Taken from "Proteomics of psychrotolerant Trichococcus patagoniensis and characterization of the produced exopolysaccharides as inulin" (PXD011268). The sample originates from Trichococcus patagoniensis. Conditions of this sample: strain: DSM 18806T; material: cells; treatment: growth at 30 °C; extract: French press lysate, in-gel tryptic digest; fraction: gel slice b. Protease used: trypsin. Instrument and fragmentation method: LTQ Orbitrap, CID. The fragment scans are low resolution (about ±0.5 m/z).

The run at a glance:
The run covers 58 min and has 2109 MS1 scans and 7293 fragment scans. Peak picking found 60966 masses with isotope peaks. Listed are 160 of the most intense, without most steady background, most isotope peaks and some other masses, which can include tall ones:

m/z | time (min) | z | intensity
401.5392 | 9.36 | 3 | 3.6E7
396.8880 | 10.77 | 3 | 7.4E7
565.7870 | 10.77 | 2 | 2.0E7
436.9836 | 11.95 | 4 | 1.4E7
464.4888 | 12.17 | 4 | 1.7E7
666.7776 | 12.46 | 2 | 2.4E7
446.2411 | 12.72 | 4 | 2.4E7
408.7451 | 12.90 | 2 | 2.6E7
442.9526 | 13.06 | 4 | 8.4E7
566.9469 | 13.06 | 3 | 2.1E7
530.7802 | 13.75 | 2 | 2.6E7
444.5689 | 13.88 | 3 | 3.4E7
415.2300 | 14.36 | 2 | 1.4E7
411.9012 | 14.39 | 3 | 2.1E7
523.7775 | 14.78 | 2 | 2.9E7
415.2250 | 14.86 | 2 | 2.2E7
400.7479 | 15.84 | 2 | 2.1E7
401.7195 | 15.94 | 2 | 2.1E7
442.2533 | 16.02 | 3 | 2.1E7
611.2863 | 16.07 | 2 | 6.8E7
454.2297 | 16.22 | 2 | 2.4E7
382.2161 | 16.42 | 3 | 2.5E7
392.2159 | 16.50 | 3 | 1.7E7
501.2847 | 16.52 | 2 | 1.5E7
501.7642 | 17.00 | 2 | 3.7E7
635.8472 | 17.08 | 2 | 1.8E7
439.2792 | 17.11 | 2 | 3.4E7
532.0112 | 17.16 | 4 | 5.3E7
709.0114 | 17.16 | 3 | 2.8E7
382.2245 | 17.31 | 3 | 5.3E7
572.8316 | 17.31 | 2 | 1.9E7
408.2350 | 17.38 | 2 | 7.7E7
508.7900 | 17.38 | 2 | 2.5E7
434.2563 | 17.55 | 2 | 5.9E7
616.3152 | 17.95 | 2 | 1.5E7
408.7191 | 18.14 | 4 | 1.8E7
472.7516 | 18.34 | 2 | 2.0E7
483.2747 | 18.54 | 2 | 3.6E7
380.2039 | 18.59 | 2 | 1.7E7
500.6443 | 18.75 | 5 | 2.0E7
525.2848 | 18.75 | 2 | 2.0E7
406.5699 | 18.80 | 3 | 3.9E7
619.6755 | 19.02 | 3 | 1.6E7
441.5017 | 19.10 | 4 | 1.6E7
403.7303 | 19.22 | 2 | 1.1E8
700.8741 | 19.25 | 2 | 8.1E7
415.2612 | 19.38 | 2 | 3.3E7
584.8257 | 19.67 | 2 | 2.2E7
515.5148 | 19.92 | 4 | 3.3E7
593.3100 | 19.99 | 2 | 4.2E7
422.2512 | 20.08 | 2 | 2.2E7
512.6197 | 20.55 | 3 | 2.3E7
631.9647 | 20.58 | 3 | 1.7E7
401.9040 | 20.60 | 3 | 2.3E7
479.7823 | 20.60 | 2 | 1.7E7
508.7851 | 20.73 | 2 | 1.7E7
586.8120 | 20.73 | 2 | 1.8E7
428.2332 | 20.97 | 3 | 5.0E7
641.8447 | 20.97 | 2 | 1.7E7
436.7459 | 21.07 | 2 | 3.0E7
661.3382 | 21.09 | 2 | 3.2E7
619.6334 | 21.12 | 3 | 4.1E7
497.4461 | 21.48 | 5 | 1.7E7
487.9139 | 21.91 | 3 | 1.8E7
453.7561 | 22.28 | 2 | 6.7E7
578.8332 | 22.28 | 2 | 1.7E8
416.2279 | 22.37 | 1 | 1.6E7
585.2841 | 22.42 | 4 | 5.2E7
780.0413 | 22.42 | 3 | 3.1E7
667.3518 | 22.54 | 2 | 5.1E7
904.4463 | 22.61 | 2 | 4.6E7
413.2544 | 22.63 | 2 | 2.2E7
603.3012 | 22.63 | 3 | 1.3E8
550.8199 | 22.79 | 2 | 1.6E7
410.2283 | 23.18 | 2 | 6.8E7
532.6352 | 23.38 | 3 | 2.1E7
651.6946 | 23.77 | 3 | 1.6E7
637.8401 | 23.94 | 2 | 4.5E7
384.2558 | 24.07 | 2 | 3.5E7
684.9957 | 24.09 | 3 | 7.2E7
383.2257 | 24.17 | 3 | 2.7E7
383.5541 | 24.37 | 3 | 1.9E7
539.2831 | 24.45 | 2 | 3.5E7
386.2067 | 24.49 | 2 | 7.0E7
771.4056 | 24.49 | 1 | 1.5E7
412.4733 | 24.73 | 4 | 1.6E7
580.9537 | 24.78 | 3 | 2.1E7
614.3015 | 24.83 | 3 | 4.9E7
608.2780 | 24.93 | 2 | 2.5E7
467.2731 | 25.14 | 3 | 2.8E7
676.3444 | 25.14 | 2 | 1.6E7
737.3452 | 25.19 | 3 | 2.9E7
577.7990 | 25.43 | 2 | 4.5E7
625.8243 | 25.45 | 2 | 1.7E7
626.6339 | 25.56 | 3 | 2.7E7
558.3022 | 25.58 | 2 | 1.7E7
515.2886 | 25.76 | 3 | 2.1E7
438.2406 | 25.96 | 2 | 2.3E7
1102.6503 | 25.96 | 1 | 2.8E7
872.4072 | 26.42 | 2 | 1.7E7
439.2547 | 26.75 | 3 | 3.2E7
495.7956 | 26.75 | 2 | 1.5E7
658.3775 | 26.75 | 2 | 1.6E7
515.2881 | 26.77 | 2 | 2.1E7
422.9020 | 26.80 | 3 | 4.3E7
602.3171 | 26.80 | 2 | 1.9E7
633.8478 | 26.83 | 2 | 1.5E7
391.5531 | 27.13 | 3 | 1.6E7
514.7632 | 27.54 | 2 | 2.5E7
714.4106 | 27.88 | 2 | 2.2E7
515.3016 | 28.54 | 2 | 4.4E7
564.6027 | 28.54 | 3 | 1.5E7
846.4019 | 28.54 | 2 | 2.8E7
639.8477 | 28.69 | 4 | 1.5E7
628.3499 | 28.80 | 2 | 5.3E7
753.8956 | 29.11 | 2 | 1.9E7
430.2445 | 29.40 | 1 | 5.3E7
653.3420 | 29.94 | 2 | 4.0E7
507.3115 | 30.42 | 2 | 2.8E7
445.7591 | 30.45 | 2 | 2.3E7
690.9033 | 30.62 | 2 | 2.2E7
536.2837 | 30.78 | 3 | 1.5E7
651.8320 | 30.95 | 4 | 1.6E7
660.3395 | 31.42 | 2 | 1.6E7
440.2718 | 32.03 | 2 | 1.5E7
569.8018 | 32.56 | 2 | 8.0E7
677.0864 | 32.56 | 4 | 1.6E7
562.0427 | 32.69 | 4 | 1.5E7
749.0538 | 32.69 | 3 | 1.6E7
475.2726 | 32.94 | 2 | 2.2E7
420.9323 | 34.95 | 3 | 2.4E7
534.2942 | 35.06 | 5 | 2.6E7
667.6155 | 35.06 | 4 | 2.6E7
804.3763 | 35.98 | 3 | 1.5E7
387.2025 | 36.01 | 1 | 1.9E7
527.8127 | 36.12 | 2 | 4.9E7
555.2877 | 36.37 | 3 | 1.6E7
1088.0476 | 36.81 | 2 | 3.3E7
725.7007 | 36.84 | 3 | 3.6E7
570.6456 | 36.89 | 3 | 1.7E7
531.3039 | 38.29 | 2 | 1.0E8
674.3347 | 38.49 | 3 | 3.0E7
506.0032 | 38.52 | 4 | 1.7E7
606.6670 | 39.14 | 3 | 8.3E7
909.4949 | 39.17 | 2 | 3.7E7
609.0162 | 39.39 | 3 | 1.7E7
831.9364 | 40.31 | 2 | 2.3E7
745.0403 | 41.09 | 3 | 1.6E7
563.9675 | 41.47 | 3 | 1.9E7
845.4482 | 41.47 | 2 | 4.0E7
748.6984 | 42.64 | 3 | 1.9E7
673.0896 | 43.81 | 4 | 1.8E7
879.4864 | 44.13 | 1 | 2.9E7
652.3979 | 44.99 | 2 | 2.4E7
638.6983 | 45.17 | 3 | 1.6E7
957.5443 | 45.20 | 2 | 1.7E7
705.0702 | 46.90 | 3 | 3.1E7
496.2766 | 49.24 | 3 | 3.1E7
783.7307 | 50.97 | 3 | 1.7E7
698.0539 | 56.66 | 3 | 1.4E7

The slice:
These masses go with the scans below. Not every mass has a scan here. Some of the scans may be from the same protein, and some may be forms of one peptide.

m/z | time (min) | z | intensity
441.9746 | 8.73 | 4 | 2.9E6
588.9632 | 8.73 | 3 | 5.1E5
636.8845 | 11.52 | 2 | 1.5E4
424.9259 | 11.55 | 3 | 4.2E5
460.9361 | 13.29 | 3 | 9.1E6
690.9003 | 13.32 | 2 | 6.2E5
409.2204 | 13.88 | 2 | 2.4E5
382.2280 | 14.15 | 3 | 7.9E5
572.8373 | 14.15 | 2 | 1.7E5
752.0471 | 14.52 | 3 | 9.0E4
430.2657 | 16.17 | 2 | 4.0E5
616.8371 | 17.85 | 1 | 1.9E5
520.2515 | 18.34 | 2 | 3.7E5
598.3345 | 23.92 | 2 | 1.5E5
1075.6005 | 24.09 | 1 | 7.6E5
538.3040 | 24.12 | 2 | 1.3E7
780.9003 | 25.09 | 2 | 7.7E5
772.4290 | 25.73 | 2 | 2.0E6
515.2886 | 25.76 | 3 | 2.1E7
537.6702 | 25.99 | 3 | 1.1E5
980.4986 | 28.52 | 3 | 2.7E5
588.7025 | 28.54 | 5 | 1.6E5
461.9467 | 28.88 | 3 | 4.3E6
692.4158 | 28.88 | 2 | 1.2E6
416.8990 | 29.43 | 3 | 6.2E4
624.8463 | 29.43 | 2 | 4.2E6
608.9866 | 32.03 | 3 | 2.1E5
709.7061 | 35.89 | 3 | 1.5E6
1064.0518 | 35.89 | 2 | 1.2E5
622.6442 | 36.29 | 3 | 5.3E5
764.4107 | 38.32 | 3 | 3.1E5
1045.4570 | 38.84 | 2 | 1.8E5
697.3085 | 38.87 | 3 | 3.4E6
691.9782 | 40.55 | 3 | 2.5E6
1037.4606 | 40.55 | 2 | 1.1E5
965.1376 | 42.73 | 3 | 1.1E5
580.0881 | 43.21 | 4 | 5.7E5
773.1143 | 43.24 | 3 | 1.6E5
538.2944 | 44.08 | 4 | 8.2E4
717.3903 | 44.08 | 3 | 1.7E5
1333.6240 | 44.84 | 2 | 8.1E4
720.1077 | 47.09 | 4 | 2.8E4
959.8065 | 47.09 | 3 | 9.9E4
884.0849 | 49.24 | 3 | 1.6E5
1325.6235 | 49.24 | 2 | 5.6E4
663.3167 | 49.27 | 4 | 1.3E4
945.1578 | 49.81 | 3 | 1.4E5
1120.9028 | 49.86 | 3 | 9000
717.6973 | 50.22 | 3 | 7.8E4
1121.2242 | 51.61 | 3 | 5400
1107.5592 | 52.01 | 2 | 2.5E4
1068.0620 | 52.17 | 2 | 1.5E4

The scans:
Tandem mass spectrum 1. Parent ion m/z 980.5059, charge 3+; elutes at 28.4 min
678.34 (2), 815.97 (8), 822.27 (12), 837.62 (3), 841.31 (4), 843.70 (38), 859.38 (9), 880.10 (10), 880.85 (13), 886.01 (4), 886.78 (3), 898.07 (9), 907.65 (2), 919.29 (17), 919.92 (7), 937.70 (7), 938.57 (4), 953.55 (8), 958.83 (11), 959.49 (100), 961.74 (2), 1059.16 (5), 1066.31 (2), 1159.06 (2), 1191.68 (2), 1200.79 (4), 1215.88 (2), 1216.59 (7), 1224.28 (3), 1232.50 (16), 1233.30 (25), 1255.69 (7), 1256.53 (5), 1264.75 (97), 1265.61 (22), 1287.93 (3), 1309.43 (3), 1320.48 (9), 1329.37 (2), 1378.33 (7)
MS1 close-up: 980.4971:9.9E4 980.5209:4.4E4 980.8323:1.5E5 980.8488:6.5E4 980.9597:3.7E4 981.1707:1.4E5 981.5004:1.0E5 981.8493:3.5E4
Annotation: 678.34 y6; 815.97 y14 2+; 841.31 y7; 843.70 y23 3+; 919.29 y25 3+; 937.70 y16 2+; 1059.16 y18 2+; 1159.06 y20 2+; 1264.75 y23 2+; 1378.33 y25 2+
Ranking: {"AIVQPGGSIKDQDSIEM[+15.9949]ANKYGITM[+15.9949]LK": 0.90}
Protein: Bifunctional purine biosynthesis protein PurH (purH, A0A2T5III6)

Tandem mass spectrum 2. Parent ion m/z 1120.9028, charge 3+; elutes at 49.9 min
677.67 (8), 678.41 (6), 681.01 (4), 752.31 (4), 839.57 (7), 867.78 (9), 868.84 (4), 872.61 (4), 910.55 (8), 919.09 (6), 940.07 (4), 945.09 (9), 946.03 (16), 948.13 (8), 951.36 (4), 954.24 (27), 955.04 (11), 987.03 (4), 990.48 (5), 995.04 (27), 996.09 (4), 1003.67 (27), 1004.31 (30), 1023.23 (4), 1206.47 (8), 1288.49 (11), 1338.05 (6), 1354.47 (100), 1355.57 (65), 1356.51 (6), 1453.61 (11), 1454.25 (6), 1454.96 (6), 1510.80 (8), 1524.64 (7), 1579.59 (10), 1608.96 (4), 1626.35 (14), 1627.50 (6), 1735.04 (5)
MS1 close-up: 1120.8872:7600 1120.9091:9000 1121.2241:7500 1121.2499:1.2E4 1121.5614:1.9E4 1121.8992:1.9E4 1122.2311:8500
Annotation: 677.67 y13 2+; 752.31 y7; 839.57 y8; 867.78 y17 2+; 910.55 y9; 919.09 b16 2+; 954.24 b17 2+; 995.04 b18-H2O 2+; 1004.31 b18 2+; 1206.47 b11; 1288.49 y24 2+; 1354.47 y13; 1355.57 y13 iso1; 1453.61 y14; 1454.25 b27 2+; 1510.80 b28 2+; 1524.64 y15; 1579.59 b29 2+; 1626.35 b14; 1627.50 b14 iso1; 1735.04 y17
Ranking: {"YGENGHQTATFYQEPLAVPFSIASAVQLHGK": 0.99}
Protein: Bifunctional purine biosynthesis protein PurH (purH, A0A2T5III6)

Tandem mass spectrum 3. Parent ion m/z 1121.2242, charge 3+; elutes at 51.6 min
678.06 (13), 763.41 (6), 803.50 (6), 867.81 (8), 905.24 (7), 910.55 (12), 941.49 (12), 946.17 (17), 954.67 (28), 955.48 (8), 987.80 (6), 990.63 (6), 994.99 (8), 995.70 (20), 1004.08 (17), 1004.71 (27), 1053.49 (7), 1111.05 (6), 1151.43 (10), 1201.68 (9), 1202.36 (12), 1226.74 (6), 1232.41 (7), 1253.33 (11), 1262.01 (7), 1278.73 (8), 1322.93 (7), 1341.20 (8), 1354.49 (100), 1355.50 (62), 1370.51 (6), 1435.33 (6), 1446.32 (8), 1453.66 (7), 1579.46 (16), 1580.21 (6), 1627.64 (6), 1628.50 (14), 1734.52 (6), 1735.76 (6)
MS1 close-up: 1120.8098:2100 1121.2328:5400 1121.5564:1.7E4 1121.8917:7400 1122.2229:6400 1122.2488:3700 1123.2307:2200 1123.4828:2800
Compared with scan 2, the neutral mass is about 0.96 Da heavier. Recurring here: that scan's b17 2+, b18 2+, y9, y13, y13 2+, y14 and y17 2+.
Annotation: 678.06 y13 2+; 763.41 y15 2+; 867.81 y17 2+; 910.55 y9; 941.49 b9-H2O or y26-H2O 3+; 946.17 b17-H2O 2+; 954.67 b17 2+; 995.70 b18-H2O 2+; 1004.71 b18 2+; 1151.43 y21 2+; 1202.36 y22 2+; 1226.74 b22 2+; 1253.33 b23-H2O 2+; 1262.01 b23 2+; 1341.20 b25 2+; 1354.49 y13; 1355.50 y13 iso1; 1370.51 b12; 1453.66 y14; 1627.64 b14
Ranking: {"YGEN[+0.9840]GHQTATFYQEPLAVPFSIASAVQLHGK": 0.70, "YGENGHQ[+0.9840]TATFYQEPLAVPFSIASAVQLHGK": 0.05}
The peaks do not settle the modification site.
Protein: Bifunctional purine biosynthesis protein PurH (purH, A0A2T5III6), if the peptide is right

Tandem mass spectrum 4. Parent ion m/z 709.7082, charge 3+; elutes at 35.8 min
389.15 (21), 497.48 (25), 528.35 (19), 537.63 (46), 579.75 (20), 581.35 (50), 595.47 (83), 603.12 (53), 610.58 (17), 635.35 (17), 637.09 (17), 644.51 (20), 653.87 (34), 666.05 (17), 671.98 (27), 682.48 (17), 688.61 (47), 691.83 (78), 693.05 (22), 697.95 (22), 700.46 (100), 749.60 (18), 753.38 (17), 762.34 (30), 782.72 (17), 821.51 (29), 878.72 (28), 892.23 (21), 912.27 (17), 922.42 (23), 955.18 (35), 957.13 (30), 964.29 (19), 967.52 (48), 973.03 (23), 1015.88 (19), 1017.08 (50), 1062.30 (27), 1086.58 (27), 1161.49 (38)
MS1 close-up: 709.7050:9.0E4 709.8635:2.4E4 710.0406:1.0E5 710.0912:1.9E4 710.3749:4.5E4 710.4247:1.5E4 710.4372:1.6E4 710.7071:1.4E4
Annotation: 497.48 b10 2+; 603.12 b12 2+; 635.35 b6; 653.87 b13 2+; 821.51 y7; 922.42 y8; 955.18 b18 2+
Ranking: {"SAAKNYASVTVLTDPIDYAK": 0.90}
Protein: Bifunctional purine biosynthesis protein PurH (purH, A0A2T5III6)

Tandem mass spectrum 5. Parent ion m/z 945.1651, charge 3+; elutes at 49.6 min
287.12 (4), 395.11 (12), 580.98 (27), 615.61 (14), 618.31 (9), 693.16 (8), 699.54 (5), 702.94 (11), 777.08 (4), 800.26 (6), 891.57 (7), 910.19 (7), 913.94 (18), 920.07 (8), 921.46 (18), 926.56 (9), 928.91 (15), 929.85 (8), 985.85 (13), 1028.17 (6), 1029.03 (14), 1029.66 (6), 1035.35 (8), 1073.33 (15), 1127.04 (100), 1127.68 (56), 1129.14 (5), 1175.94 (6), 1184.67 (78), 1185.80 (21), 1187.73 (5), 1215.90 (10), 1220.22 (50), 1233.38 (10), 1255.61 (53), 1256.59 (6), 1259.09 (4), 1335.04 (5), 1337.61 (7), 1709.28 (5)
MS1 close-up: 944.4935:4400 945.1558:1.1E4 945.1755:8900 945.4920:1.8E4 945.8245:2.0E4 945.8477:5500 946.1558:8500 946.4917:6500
Annotation: 395.11 b3; 580.98 b5; 618.31 y6; 777.08 b7; 920.07 y18-H2O 2+; 926.56 y9-NH3; 928.91 y18 2+; 985.85 y19 2+ or b19-H2O 2+; 1029.03 y20 2+; 1127.04 y22 2+; 1184.67 y23 2+; 1220.22 y24 2+; 1255.61 y25 2+; 1335.04 b26-H2O 2+; 1337.61 y26 2+
Ranking: {"C[+57.0215]YAADPVSIFGGIVVANRPLDVATAEK": 0.90}
Protein: Bifunctional purine biosynthesis protein PurH (purH, A0A2T5III6)

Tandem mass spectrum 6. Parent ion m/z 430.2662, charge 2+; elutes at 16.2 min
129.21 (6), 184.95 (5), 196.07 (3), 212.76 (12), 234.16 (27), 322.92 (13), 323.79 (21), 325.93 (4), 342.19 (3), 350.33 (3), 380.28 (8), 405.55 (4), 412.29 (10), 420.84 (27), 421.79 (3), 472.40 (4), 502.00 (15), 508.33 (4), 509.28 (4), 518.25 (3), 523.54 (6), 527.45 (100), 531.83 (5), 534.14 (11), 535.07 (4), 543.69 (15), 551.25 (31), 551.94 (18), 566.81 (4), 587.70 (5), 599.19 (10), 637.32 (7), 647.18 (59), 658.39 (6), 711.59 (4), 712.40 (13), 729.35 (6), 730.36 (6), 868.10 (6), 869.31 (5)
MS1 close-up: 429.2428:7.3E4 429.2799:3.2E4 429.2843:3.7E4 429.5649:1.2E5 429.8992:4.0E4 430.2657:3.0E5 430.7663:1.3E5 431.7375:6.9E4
Annotation: no ion series assigned
Ranking: no reliable match

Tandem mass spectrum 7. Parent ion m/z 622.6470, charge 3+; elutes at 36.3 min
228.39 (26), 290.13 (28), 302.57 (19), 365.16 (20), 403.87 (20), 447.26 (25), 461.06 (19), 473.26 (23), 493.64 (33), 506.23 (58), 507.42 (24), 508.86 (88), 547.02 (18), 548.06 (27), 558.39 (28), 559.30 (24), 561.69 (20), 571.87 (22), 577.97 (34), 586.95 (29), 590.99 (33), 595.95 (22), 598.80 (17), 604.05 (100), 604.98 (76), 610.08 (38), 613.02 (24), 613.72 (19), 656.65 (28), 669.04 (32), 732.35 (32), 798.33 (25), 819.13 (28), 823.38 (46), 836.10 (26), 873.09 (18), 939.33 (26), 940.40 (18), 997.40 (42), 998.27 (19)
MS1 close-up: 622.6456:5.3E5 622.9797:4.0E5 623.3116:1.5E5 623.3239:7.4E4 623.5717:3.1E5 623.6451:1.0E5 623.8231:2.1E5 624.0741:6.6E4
Annotation: no ion series assigned
Ranking: not identified

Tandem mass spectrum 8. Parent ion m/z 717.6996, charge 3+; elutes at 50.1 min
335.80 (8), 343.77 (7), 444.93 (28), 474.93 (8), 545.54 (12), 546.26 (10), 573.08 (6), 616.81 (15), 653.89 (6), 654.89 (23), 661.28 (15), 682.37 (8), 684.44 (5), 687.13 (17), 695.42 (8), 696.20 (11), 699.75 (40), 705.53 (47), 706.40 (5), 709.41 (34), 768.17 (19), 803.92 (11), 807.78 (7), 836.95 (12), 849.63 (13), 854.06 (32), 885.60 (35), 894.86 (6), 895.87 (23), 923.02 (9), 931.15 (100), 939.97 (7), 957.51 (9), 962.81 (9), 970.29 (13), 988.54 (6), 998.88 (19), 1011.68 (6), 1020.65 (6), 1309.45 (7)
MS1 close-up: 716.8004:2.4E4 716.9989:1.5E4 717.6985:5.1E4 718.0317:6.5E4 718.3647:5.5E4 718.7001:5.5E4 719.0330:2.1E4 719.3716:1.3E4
Annotation: 545.54 y5; 616.81 y6; 803.92 b16 2+; 854.06 b17 2+
Ranking: {"M[+15.9949]ANGIADDFVSTALLATTAPR": 0.60}
Protein: Coenzyme A biosynthesis bifunctional protein CoaBC (coaBC, A0A2T5IL40), if the peptide is right

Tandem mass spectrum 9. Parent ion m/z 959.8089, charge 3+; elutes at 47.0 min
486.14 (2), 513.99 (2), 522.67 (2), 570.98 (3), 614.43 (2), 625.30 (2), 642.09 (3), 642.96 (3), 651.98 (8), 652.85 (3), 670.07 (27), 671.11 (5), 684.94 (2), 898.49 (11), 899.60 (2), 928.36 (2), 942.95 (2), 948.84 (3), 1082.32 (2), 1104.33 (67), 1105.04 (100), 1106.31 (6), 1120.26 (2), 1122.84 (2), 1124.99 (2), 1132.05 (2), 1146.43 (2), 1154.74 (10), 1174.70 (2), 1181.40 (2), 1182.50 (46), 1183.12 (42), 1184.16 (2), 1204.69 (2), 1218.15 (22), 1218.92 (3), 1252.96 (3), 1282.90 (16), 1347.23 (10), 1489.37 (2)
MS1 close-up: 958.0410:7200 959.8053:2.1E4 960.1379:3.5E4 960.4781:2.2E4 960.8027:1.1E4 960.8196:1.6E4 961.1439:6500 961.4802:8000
Annotation: 486.14 a5; 513.99 b5; 570.98 b6; 642.09 a7; 651.98 b7-H2O; 652.85 b7-H2O iso1; 670.07 b7; 671.11 b7 iso1; 898.49 y25 3+; 948.84 y17 2+; 1104.33 y20 2+; 1182.50 y22 2+; 1218.15 y23 2+; 1282.90 y24 2+; 1347.23 y25 2+
Ranking: {"ALEEAGVPTISVEDVTGFPEMMDGRVK": 0.90}
Protein: Bifunctional purine biosynthesis protein PurH (purH, A0A2T5III6)

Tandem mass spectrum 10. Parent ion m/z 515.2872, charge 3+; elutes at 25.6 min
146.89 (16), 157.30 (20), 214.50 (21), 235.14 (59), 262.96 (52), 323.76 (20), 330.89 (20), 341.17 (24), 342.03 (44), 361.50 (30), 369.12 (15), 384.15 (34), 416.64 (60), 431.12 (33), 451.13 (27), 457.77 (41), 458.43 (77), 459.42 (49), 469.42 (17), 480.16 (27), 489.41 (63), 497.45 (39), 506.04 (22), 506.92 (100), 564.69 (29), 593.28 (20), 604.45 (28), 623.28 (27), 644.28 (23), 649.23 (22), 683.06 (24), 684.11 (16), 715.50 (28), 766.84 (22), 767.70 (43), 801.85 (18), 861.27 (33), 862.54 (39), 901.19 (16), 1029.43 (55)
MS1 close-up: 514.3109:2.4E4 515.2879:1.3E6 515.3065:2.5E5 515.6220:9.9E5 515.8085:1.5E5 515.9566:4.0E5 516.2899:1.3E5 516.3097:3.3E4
Annotation: 146.89 y1; 341.17 b3; 342.03 y7 2+; 431.12 b7 2+; 480.16 b8 2+; 564.69 b10 2+; 593.28 y11-H2O 2+; 861.27 b7; 1029.43 b9
Ranking: {"IAREFDEPAVVAVK": 0.95}
Protein: Bifunctional purine biosynthesis protein PurH (purH, A0A2T5III6)

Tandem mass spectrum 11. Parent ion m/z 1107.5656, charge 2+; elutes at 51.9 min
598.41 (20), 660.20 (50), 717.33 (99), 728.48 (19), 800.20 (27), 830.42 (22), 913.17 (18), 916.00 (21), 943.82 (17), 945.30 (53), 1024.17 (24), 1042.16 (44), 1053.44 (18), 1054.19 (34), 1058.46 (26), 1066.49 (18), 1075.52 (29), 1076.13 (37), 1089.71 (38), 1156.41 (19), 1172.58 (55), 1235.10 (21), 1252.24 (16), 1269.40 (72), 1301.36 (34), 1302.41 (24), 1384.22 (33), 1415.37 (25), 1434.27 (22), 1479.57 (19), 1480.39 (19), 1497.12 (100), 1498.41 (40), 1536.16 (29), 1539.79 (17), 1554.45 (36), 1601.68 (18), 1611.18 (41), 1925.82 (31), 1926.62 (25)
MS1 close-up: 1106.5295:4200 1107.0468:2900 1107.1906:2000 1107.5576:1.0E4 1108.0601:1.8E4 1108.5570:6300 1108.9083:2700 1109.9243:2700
Annotation: 660.20 y6; 717.33 y7; 800.20 b8; 830.42 y8; 913.17 b9; 943.82 y18 2+; 945.30 y9; 1024.17 b10-H2O; 1042.16 b10; 1058.46 y10; 1156.41 b11; 1172.58 y11; 1269.40 b12; 1301.36 y12; 1302.41 y12 iso1; 1479.57 b14-H2O; 1480.39 b14-H2O iso1; 1554.45 b15
Ranking: {"NDVTLADAIENIDIGGPSMLR": 0.99}
Protein: Bifunctional purine biosynthesis protein PurH (purH, A0A2T5III6)

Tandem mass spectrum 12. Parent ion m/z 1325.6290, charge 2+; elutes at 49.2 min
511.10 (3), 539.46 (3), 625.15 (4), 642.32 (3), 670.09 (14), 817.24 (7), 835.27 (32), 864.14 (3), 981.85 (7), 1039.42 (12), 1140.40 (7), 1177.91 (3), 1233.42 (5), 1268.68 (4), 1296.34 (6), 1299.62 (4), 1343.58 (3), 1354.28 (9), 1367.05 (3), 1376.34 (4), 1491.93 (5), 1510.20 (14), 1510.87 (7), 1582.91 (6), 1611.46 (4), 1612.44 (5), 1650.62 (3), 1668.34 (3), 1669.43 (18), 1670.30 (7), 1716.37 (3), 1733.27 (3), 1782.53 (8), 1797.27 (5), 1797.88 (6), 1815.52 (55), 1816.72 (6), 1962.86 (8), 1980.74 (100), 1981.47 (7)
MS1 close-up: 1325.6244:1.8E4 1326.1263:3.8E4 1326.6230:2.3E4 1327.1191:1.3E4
Annotation: 642.32 a7; 670.09 b7; 817.24 y7-H2O; 835.27 y7; 981.85 y18-H2O 2+; 1039.42 y9; 1140.40 y10; 1233.42 y23 2+; 1296.34 b13; 1354.28 y12; 1611.46 b16; 1650.62 b17-H2O; 1669.43 y15; 1670.30 y15 iso1; 1782.53 y16; 1797.88 b18-H2O; 1815.52 b18; 1816.72 b18 iso1; 1962.86 y18-H2O; 1980.74 y18
Ranking: {"ALEEAGVPTISVEDVTGFPEMMDGR": 0.90}
Protein: Bifunctional purine biosynthesis protein PurH (purH, A0A2T5III6)

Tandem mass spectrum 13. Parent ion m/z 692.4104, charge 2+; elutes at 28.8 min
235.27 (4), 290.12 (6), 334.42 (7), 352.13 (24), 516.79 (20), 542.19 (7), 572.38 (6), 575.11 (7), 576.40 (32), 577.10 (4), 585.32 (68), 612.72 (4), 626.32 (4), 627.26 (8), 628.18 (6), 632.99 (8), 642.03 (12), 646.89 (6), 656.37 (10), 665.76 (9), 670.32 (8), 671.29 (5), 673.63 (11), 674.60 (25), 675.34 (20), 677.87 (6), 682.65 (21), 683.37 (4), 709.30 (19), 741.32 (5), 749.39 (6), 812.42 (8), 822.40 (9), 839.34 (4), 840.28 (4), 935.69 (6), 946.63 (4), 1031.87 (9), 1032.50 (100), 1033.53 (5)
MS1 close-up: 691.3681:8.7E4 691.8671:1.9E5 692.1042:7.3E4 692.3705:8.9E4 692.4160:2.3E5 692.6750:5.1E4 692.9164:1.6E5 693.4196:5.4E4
Annotation: 352.13 b3; 516.79 y10 2+; 572.38 y6; 585.32 y11 2+; 642.03 y12 2+; 675.34 b6; 683.37 prec-H2O 2+; 709.30 y7; 812.42 b7; 822.40 y8; 1032.50 y10; 1033.53 y10 iso1
Ranking: {"TLHPLIHGGLLGR": 0.90}
Protein: Bifunctional purine biosynthesis protein PurH (purH, A0A2T5III6)

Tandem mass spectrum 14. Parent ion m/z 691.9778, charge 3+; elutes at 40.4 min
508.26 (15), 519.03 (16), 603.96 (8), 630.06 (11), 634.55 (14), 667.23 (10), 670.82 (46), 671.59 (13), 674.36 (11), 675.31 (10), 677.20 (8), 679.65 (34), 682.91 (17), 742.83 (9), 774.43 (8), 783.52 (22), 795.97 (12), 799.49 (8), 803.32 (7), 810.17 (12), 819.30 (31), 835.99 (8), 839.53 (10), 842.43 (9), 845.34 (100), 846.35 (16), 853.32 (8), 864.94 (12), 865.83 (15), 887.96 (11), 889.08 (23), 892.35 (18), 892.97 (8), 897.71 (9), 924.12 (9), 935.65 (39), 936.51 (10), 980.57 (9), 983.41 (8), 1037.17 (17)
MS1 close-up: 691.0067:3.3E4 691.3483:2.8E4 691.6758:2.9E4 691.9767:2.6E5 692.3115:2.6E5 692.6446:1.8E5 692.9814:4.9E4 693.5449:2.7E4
Annotation: 519.03 y9 2+ or b10 2+; 677.20 y6-NH3; 783.52 b15 2+; 795.97 b7; 819.30 b16 2+; 835.99 b8-NH3; 892.97 b17 2+; 1037.17 y9 or b10
Ranking: {"HMNPC[+57.0215]GVGIADDIDAAFDR": 0.90}
Protein: Bifunctional purine biosynthesis protein PurH (purH, A0A2T5III6)

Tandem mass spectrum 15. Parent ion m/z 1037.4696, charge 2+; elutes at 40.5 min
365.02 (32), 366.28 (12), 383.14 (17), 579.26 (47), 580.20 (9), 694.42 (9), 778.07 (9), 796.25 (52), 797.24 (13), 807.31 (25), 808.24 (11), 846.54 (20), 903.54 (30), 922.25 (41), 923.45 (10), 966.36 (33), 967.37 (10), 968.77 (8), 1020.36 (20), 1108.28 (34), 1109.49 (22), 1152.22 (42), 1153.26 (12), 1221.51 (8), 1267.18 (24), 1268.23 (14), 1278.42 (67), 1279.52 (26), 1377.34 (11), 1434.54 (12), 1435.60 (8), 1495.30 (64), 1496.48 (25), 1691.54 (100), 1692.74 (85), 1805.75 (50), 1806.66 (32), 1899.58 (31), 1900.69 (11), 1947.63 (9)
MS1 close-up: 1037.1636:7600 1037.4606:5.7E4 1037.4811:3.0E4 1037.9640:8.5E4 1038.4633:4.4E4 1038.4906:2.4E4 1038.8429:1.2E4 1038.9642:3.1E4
Annotation: 365.02 b3-H2O; 383.14 b3; 579.26 y5; 580.20 y5 iso1; 694.42 y6; 778.07 b7-H2O; 796.25 b7; 797.24 b7 iso1; 807.31 y7; 808.24 y7 iso1; 846.54 y16 2+; 903.54 y17 2+; 922.25 y8; 923.45 y8 iso1; 966.36 b9; 967.37 b9 iso1; 968.77 y18 2+; 1020.36 b10-NH3 or y9-NH3; 1108.28 y10; 1152.22 b11; 1153.26 b11 iso1; 1221.51 y11; 1267.18 b12; 1268.23 b12 iso1; 1278.42 y12; 1279.52 y12 iso1; 1377.34 y13; 1434.54 y14; 1435.60 y14 iso1; 1495.30 b14; 1496.48 b14 iso1; 1691.54 y16; 1692.74 y16 iso1; 1805.75 y17; 1806.66 y17 iso1; 1899.58 b18; 1900.69 b18 iso1
Ranking: {"HMNPC[+57.0215]GVGIADDIDAAFDR": 0.99}
Protein: Bifunctional purine biosynthesis protein PurH (purH, A0A2T5III6)

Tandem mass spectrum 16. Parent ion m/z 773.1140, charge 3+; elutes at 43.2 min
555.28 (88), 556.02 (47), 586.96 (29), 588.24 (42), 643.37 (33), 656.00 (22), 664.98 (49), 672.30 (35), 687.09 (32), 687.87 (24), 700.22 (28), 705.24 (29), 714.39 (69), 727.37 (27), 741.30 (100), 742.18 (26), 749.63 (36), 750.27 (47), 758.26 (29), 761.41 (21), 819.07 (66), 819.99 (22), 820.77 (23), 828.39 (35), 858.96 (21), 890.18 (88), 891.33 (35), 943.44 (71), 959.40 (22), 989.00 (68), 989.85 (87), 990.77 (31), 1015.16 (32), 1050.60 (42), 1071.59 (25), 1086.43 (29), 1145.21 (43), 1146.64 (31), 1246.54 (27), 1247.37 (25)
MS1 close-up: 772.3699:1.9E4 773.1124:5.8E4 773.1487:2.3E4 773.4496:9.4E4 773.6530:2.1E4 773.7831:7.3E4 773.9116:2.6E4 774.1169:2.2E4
Annotation: 555.28 b5; 586.96 b11 2+; 588.24 y18 3+; 656.00 b13-H2O 2+; 664.98 b13 2+; 672.30 y7; 705.24 b14-H2O 2+; 714.39 b14 2+; 741.30 b7; 742.18 b7 iso1; 750.27 b15 2+; 828.39 b8; 858.96 b17 2+; 890.18 y9; 891.33 y9 iso1; 943.44 b9; 1015.16 b20 2+; 1050.60 b21 2+; 1071.59 b10; 1086.43 b22 2+; 1246.54 y13; 1247.37 y13 iso1
Ranking: {"TRALISVSDKTGVVAFAQALAAK": 0.99}
Protein: Bifunctional purine biosynthesis protein PurH (purH, A0A2T5III6)

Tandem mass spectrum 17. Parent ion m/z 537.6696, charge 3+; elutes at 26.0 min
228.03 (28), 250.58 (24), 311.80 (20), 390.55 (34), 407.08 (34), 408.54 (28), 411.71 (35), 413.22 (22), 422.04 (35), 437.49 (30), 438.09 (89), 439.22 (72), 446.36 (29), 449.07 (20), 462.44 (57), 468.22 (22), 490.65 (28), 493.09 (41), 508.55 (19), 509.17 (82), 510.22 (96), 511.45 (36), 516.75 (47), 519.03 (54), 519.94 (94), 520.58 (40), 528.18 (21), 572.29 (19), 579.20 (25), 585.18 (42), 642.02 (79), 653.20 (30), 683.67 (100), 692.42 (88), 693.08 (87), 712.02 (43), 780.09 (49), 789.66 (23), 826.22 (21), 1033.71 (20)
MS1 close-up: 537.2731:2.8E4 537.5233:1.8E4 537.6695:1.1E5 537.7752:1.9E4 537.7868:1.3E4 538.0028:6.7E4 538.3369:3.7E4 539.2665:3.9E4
Against scan 13, this peptide measures about 227.18 Da heavier. The peaks in common include that scan's y6, y10 2+, y11 2+ and y12 2+. Shifted by that mass: scan 13's b3 to 579.20 (b5 here).
Annotation: 228.03 b2; 411.71 y8 2+; 468.22 y9 2+; 516.75 y10 2+; 520.58 b9 2+; 572.29 y6; 579.20 b5; 585.18 y11 2+; 642.02 y12 2+; 692.42 y13 2+; 789.66 b7
Ranking: {"VKTLHPLIHGGLLGR": 0.99}
Protein: Bifunctional purine biosynthesis protein PurH (purH, A0A2T5III6)

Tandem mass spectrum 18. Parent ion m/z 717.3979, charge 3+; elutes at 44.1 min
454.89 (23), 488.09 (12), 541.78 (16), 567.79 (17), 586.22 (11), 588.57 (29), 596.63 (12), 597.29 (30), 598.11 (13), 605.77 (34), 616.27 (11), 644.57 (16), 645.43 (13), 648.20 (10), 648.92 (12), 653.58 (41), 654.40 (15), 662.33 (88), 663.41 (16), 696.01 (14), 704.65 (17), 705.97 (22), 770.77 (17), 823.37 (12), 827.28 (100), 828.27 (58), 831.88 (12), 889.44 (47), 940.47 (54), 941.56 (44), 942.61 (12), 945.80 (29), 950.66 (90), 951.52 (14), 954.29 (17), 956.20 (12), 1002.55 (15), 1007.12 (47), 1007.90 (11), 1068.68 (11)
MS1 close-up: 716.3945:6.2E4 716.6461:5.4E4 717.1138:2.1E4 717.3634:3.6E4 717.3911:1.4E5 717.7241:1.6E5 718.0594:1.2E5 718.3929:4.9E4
Annotation: 488.09 y4; 541.78 b9 2+; 596.63 b10-H2O 2+; 605.77 b10 2+; 662.33 b11 2+; 823.37 b7; 827.28 y7; 828.27 y7 iso1; 831.88 b14 2+; 889.44 b15 2+; 940.47 y8; 945.80 b16 2+; 950.66 y16 2+; 954.29 b8; 1002.55 b17 2+; 1007.12 y17 2+; 1068.68 y9
Ranking: {"HLEDKSIMQQIIPEDLLK": 0.90}
Protein: ATP-dependent Clp protease ATP-binding subunit ClpX (clpX, A0A2T5ILN0)

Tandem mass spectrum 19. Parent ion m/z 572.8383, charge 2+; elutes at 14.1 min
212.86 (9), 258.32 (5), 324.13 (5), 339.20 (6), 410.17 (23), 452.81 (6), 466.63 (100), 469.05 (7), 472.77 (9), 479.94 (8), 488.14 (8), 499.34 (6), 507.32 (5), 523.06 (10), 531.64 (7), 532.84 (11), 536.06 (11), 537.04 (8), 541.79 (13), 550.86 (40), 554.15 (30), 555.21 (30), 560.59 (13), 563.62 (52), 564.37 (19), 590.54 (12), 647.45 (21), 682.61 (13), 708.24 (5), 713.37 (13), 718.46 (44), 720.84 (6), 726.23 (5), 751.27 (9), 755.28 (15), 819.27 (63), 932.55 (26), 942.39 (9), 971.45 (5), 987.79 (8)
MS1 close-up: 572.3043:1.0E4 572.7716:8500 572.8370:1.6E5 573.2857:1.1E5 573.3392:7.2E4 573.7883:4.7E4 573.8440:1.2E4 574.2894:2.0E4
Annotation: 212.86 b2; 324.13 y6 2+; 410.17 y8 2+ or b4-NH3; 466.63 y9 2+; 555.21 b6; 563.62 prec-H2O 2+; 647.45 y6; 713.37 b8; 718.46 y7; 819.27 y8; 932.55 y9
Ranking: {"VLITAGGTKER": 0.99}
Protein: Coenzyme A biosynthesis bifunctional protein CoaBC (coaBC, A0A2T5IL40)

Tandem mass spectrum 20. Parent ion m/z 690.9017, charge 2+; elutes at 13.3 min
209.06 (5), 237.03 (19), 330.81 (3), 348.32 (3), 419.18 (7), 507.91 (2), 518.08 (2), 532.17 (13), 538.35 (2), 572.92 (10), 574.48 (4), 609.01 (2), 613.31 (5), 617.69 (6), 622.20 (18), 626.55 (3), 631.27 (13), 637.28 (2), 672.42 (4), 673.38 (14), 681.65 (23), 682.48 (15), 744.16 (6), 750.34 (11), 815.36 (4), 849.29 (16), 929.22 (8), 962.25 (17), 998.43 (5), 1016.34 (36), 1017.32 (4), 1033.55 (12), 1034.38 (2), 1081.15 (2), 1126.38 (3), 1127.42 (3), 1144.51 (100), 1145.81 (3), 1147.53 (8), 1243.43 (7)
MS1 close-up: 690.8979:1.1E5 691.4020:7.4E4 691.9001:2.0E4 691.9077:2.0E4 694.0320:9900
Annotation: 209.06 a2; 237.03 b2; 419.18 y4; 532.17 y5; 538.35 a5; 572.92 y11 2+; 622.20 y12 2+; 631.27 y6; 637.28 b6; 681.65 prec-H2O 2+; 744.16 y7; 750.34 b7; 815.36 y8; 849.29 b8; 929.22 y9; 962.25 b9; 998.43 y10-H2O; 1016.34 y10; 1017.32 y10 iso1; 1033.55 b10; 1034.38 b10 iso1; 1144.51 y11; 1147.53 b11; 1243.43 y12
Ranking: {"HVKSNAIVLANSK": 0.99}
Protein: Bifunctional purine biosynthesis protein PurH (purH, A0A2T5III6)

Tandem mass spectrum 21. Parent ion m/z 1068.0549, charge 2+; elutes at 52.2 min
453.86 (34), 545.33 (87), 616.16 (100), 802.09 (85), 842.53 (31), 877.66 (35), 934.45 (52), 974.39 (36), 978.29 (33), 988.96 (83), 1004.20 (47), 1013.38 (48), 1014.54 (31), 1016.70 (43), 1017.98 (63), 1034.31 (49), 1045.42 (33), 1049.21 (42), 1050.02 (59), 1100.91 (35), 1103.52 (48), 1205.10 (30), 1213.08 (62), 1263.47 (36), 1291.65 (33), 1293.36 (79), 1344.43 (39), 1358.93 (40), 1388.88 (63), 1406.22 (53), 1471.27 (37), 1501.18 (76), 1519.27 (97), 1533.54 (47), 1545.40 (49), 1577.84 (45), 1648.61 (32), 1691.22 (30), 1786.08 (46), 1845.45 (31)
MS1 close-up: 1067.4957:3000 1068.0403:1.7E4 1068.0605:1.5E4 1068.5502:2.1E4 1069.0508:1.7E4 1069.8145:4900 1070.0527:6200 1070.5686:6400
Annotation: 545.33 y5; 616.16 y6; 842.53 y8; 1034.31 b10; 1293.36 b13; 1577.84 y15; 1648.61 y16
Ranking: {"MANGIADDFVSTALLATTAPR": 0.90}
Protein: Coenzyme A biosynthesis bifunctional protein CoaBC (coaBC, A0A2T5IL40)

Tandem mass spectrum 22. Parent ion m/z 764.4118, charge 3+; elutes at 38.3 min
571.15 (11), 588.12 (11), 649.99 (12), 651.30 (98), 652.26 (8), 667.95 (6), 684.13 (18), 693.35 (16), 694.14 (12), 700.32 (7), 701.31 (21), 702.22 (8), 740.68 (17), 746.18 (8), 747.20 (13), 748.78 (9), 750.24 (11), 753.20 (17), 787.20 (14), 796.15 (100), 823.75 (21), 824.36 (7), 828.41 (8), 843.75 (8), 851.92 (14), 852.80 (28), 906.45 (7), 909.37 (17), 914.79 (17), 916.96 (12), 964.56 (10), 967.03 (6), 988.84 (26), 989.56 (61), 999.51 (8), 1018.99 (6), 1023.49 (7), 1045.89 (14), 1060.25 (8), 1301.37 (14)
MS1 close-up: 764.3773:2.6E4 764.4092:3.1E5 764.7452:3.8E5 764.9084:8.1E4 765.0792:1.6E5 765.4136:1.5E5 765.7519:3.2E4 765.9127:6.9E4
Annotation: 571.15 b5-NH3 or y5-NH3; 588.12 b5 or y5; 684.13 b6-NH3; 701.31 b6; 702.22 b6 iso1; 796.15 y16 2+; 823.75 b16 2+; 852.80 b17 2+ or y17 2+; 909.37 y18 2+; 916.96 b18 2+; 967.03 b19 2+; 988.84 y19 2+; 1023.49 b20 2+; 1045.89 y20 2+
Ranking: {"SNIC[+57.0215]LIGPTGSGKTFLGQTLAR": 0.99}
Protein: ATP-dependent Clp protease ATP-binding subunit ClpX (clpX, A0A2T5ILN0)

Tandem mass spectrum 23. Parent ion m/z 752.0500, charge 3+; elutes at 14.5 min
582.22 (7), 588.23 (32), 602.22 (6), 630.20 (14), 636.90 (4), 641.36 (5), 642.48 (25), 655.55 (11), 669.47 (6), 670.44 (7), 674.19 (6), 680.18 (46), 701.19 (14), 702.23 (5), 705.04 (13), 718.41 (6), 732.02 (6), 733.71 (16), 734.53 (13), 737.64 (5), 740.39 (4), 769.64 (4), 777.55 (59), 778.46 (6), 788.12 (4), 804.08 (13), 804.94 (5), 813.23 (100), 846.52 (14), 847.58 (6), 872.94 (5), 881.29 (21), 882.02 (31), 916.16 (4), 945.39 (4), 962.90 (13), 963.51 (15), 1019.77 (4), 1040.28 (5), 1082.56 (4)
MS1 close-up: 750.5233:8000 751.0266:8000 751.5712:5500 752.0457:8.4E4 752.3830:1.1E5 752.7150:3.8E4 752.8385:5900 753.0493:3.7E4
Annotation: no ion series assigned
Ranking: no reliable match

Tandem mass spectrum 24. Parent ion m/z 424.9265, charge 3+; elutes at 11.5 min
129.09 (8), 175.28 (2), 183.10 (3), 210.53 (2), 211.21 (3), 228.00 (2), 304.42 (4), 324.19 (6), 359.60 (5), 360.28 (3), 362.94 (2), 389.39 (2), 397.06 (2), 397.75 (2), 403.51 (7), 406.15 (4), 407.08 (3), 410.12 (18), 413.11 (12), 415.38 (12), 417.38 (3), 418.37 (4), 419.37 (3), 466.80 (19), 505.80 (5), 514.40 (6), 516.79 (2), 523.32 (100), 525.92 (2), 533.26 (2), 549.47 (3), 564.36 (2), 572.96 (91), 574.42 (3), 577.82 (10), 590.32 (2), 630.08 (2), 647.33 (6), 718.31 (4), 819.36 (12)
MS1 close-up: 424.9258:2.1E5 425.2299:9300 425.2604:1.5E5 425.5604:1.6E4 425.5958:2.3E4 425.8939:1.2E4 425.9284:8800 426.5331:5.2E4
Against scan 19, the neutral mass is about 128.10 Da heavier. The peaks in common include scan 19's y6, y7, y8 and y9 2+.
Annotation: 175.28 y1; 359.60 y7 2+; 410.12 y8 2+; 415.38 y3-NH3; 466.80 y9 2+; 523.32 y10 2+; 533.26 y4; 572.96 y11 2+; 590.32 y5; 647.33 y6; 718.31 y7; 819.36 y8
Ranking: {"KVLITAGGTKER": 0.99}
Protein: Coenzyme A biosynthesis bifunctional protein CoaBC (coaBC, A0A2T5IL40)

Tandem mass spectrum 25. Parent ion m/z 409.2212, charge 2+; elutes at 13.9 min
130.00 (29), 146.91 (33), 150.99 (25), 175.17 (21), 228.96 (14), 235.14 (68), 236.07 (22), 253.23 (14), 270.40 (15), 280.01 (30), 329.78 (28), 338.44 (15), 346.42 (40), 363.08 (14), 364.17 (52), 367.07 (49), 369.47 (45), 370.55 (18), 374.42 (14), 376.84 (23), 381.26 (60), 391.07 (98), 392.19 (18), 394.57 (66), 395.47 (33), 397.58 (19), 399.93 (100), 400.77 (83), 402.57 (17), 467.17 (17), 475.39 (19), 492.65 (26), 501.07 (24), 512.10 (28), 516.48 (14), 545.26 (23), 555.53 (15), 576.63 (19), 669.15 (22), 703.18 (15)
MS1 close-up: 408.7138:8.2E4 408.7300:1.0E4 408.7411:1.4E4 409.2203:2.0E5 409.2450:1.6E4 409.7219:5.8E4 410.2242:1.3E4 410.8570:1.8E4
Annotation: no ion series assigned
Ranking: not identified

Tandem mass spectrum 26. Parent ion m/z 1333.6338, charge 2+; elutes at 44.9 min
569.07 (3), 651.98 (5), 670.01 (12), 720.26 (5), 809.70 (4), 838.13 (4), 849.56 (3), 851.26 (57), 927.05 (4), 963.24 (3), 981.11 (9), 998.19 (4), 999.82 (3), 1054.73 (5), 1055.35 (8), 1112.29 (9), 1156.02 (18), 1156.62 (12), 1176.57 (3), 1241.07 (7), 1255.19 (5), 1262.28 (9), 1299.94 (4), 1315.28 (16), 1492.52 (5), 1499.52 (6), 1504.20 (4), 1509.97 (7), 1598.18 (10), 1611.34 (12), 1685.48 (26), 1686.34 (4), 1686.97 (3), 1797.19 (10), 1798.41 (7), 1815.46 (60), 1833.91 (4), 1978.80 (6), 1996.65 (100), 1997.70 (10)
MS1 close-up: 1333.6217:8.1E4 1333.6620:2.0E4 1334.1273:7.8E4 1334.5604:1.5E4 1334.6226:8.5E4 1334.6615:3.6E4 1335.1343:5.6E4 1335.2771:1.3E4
Annotation: 651.98 b7-H2O; 670.01 b7; 851.26 y7; 963.24 b10-H2O; 981.11 b10 or y8-NH3; 998.19 y8; 1055.35 y9; 1112.29 y21 2+; 1156.02 y10; 1255.19 y11; 1492.52 b15-H2O; 1499.52 y13; 1611.34 b16; 1685.48 y15; 1686.34 y15 iso1; 1815.46 b18; 1978.80 y18-H2O; 1996.65 y18; 1997.70 y18 iso1
Ranking: {"ALEEAGVPTISVEDVTGFPEM[+15.9949]MDGR": 0.50, "ALEEAGVPTISVEDVTGFPEMM[+15.9949]DGR": 0.50}
The peaks do not settle the modification site.
Protein: Bifunctional purine biosynthesis protein PurH (purH, A0A2T5III6)

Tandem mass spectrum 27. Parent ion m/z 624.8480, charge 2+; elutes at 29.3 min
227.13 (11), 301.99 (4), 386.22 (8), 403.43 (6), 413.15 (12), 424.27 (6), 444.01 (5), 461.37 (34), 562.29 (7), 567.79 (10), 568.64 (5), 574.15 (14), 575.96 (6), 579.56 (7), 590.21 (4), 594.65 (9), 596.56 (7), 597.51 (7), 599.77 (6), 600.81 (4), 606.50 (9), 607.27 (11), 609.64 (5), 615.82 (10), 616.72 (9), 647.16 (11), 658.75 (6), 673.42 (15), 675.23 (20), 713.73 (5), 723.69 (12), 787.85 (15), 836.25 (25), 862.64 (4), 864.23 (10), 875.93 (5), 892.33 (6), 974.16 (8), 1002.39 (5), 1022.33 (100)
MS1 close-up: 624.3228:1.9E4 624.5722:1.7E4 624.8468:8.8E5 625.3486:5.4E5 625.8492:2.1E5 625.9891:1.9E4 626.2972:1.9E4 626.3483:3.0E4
Annotation: 227.13 b2; 413.15 b4; 444.01 y4-NH3; 461.37 y4; 574.15 y5; 615.82 prec-H2O 2+; 647.16 a6; 673.42 y6; 675.23 b6; 836.25 y7; 1022.33 y9
Ranking: {"ILGEYVIGQEK": 0.99}
Protein: ATP-dependent Clp protease ATP-binding subunit ClpX (clpX, A0A2T5ILN0)

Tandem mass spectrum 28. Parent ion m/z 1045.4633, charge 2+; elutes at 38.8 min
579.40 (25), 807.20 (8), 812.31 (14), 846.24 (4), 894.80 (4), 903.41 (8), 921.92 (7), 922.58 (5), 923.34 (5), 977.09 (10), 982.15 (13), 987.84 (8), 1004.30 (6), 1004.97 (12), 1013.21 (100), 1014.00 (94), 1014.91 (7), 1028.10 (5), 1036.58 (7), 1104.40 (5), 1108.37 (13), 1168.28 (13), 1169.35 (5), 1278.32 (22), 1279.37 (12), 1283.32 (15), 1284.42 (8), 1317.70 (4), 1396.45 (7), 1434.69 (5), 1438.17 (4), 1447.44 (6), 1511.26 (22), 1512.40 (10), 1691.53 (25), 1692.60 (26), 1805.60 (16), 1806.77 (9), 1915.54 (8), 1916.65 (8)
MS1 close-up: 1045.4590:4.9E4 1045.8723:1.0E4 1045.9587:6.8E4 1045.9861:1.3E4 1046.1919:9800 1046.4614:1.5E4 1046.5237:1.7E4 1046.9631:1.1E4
Relative to scan 15, the neutral mass is about 15.99 Da heavier. Shared peaks include that scan's y7, y10, y12, y14, y16, y16 2+, y17 and y17 2+. Shifted by that mass: scan 15's b7 to 812.31, b9 to 982.15, b11 to 1168.28, b12 to 1283.32, b14 to 1511.26.
Annotation: 807.20 y7; 812.31 b7; 846.24 y16 2+; 903.41 y17 2+; 977.09 y18 2+; 982.15 b9; 1108.37 y10; 1168.28 b11; 1169.35 b11 iso1; 1278.32 y12; 1279.37 y12 iso1; 1283.32 b12; 1284.42 b12 iso1; 1396.45 b13; 1434.69 y14; 1511.26 b14; 1512.40 b14 iso1; 1691.53 y16; 1692.60 y16 iso1; 1805.60 y17; 1806.77 y17 iso1; 1915.54 b18; 1916.65 b18 iso1
Ranking: {"HM[+15.9949]NPC[+57.0215]GVGIADDIDAAFDR": 0.99}
Protein: Bifunctional purine biosynthesis protein PurH (purH, A0A2T5III6)

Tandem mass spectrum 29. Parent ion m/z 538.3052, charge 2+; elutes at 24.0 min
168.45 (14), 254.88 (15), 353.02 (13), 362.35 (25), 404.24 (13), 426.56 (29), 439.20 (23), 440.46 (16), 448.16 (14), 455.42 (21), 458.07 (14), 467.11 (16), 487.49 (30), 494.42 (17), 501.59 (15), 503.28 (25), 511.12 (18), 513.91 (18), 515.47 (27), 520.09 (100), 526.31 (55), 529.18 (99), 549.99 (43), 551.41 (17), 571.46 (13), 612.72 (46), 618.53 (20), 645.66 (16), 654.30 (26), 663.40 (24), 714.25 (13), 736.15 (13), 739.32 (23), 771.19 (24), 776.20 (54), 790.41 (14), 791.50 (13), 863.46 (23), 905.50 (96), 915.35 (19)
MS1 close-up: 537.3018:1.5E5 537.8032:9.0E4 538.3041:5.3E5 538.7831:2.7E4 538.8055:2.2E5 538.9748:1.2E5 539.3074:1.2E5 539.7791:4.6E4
Annotation: 362.35 y4; 526.31 b5; 529.18 prec-H2O 2+; 549.99 y6; 663.40 y7; 714.25 b7; 776.20 y8; 905.50 y9
Ranking: {"GIEIISTGGTK": 0.99}
Protein: Bifunctional purine biosynthesis protein PurH (purH, A0A2T5III6)

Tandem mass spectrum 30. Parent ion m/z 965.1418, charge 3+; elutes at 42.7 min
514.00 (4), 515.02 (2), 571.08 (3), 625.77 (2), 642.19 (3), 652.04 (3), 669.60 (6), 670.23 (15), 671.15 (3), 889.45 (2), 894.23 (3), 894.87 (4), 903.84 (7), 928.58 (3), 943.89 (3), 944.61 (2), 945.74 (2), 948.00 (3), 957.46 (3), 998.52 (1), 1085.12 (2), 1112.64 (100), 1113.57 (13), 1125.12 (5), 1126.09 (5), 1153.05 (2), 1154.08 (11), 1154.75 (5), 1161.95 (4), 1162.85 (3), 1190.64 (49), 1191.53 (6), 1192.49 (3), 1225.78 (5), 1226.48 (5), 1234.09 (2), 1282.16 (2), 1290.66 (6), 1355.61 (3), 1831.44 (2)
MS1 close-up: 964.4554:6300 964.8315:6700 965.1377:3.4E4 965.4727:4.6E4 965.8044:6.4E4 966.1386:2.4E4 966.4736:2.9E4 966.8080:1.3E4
Annotation: 514.00 b5; 515.02 b5 iso1; 571.08 b6; 670.23 b7; 671.15 b7 iso1; 903.84 y25 3+; 1112.64 y20 2+; 1161.95 y21 2+; 1190.64 y22 2+; 1226.48 y23 2+; 1290.66 y24 2+
Ranking: {"ALEEAGVPTISVEDVTGFPEMM[+15.9949]DGRVK": 0.45, "ALEEAGVPTISVEDVTGFPEM[+15.9949]MDGRVK": 0.45}
The peaks do not settle the modification site.
Protein: Bifunctional purine biosynthesis protein PurH (purH, A0A2T5III6)

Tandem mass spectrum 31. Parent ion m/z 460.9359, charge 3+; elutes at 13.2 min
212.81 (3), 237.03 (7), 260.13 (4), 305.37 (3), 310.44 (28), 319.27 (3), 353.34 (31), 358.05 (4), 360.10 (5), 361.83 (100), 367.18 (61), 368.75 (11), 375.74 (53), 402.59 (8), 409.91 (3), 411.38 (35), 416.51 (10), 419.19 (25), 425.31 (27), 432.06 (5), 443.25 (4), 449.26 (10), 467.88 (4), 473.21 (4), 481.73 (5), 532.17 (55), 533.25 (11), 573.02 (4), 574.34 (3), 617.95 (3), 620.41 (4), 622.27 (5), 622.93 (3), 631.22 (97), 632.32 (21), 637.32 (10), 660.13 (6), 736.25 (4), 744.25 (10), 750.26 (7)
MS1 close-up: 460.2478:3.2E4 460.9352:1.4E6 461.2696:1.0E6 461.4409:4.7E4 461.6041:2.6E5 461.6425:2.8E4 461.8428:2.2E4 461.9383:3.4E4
The same neutral mass as scan 20, at another charge and at about the same time. Shared peaks include scan 20's b2, b6, b7, y4, y5, y6, y7 and y12 2+.
Annotation: 237.03 b2; 319.27 b6 2+; 375.74 b7 2+; 419.19 y4; 425.31 b8 2+; 481.73 b9 2+; 532.17 y5; 533.25 y5 iso1; 574.34 b11 2+; 617.95 b12 2+; 622.27 y12 2+; 631.22 y6; 632.32 y6 iso1; 637.32 b6; 744.25 y7; 750.26 b7
Ranking: {"HVKSNAIVLANSK": 0.99}
Protein: Bifunctional purine biosynthesis protein PurH (purH, A0A2T5III6)

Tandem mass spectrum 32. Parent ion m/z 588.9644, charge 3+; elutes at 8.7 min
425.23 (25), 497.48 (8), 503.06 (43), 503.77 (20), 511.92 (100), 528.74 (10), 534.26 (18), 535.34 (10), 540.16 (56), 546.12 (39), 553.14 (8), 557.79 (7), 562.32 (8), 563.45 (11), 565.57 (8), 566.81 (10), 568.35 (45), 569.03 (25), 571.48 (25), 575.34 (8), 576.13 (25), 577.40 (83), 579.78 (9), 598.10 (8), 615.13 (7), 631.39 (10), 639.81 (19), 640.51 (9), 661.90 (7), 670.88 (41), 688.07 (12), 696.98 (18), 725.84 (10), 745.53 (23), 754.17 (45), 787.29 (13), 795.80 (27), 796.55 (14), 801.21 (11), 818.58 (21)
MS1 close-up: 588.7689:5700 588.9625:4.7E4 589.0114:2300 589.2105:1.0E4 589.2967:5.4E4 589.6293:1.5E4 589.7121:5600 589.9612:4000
Annotation: 425.23 y3; 503.06 y12 3+ or y8-H2O 2+; 511.92 y8 2+; 540.16 y4; 546.12 y13 3+; 576.13 y9 2+; 615.13 b5; 639.81 y10 2+; 661.90 b11-H2O 2+; 670.88 b11 2+; 696.98 y11 2+; 754.17 y12 2+; 795.80 b13 2+; 818.58 y13 2+
Ranking: {"[+42.0106]-SENNQKPTRQDLHR": 0.99}
Protein: Uncharacterized protein DUF1510 (C8U37_10586, A0A2T5IMY9)

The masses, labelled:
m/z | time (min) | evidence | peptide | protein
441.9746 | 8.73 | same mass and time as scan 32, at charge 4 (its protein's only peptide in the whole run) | [+42.0106]-SENNQKPTRQDLHR | Uncharacterized protein DUF1510 (A0A2T5IMY9) (rests on one peptide)
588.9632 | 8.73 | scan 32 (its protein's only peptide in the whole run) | [+42.0106]-SENNQKPTRQDLHR | Uncharacterized protein DUF1510 (A0A2T5IMY9) (rests on one peptide)
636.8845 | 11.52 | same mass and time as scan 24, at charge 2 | KVLITAGGTKER | coaBC
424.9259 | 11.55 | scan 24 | KVLITAGGTKER | coaBC
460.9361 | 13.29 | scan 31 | HVKSNAIVLANSK | purH
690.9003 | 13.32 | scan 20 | HVKSNAIVLANSK | purH
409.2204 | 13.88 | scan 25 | unknown | -
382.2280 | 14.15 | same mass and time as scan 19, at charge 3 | VLITAGGTKER | coaBC
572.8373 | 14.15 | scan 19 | VLITAGGTKER | coaBC
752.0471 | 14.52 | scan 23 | unknown | -
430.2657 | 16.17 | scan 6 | unknown | -
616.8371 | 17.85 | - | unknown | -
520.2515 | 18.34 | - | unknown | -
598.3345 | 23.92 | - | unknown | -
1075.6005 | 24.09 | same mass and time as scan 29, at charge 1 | GIEIISTGGTK | purH
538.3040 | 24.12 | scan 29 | GIEIISTGGTK | purH
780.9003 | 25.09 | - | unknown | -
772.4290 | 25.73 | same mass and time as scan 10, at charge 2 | IAREFDEPAVVAVK | purH
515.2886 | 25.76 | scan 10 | IAREFDEPAVVAVK | purH
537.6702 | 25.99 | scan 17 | VKTLHPLIHGGLLGR | purH
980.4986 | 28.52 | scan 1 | AIVQPGGSIKDQDSIEM[+15.9949]ANKYGITM[+15.9949]LK | purH
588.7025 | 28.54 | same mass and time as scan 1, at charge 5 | AIVQPGGSIKDQDSIEM[+15.9949]ANKYGITM[+15.9949]LK | purH
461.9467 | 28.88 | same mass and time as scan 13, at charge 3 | TLHPLIHGGLLGR | purH
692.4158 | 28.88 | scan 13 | TLHPLIHGGLLGR | purH
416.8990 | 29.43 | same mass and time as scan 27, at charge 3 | ILGEYVIGQEK | clpX
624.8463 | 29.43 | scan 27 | ILGEYVIGQEK | clpX
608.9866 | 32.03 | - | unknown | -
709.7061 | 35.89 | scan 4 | SAAKNYASVTVLTDPIDYAK | purH
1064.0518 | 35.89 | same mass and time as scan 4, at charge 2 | SAAKNYASVTVLTDPIDYAK | purH
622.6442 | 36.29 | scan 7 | unknown | -
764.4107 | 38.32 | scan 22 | SNIC[+57.0215]LIGPTGSGKTFLGQTLAR | clpX
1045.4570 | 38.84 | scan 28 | HM[+15.9949]NPC[+57.0215]GVGIADDIDAAFDR | purH
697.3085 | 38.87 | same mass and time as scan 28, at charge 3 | HM[+15.9949]NPC[+57.0215]GVGIADDIDAAFDR | purH
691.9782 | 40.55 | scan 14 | HMNPC[+57.0215]GVGIADDIDAAFDR | purH
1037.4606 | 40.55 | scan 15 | HMNPC[+57.0215]GVGIADDIDAAFDR | purH
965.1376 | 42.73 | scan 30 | ALEEAGVPTISVEDVTGFPEMM[+15.9949]DGRVK (site uncertain) | purH
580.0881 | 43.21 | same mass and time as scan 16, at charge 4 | TRALISVSDKTGVVAFAQALAAK | purH
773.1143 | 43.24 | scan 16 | TRALISVSDKTGVVAFAQALAAK | purH
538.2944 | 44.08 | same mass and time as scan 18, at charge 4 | HLEDKSIMQQIIPEDLLK | clpX
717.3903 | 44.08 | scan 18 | HLEDKSIMQQIIPEDLLK | clpX
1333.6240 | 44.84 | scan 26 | ALEEAGVPTISVEDVTGFPEM[+15.9949]MDGR (site uncertain) | purH
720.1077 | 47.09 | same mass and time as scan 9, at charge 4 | ALEEAGVPTISVEDVTGFPEMMDGRVK | purH
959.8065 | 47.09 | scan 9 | ALEEAGVPTISVEDVTGFPEMMDGRVK | purH
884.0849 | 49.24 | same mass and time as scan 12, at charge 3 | ALEEAGVPTISVEDVTGFPEMMDGR | purH
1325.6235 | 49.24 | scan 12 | ALEEAGVPTISVEDVTGFPEMMDGR | purH
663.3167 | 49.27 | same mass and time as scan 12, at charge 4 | ALEEAGVPTISVEDVTGFPEMMDGR | purH
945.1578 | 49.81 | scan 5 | C[+57.0215]YAADPVSIFGGIVVANRPLDVATAEK | purH
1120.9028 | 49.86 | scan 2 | YGENGHQTATFYQEPLAVPFSIASAVQLHGK | purH
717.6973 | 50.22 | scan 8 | M[+15.9949]ANGIADDFVSTALLATTAPR (uncertain) | coaBC, if the peptide is right
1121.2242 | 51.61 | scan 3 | YGEN[+0.9840]GHQTATFYQEPLAVPFSIASAVQLHGK (uncertain) | purH, if the peptide is right
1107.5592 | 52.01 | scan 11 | NDVTLADAIENIDIGGPSMLR | purH
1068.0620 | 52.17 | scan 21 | MANGIADDFVSTALLATTAPR | coaBC

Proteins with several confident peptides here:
- Scans 1, 2, 4, 5, 9, 10, 11, 12, 13, 14, 15, 16, 17, 20, 26, 28, 29, 30 and 31: 14 peptides of Bifunctional purine biosynthesis protein PurH (purH, A0A2T5III6). These scans cover residues 2-35, 37-76, 111-151, 213-243, 259-318, 411-423 and 479-505 of its 513 residues. Scan 3 may belong here too.
- Scans 18, 22 and 27: 3 peptides of ATP-dependent Clp protease ATP-binding subunit ClpX (clpX, A0A2T5ILN0). These scans cover residues 69-79, 112-133 and 275-292 of its 415 residues.
- Scans 19, 21 and 24: 3 peptides of Coenzyme A biosynthesis bifunctional protein CoaBC (coaBC, A0A2T5IL40). These scans cover residues 97-117 and 192-203 of its 406 residues. Scan 8 may belong here too.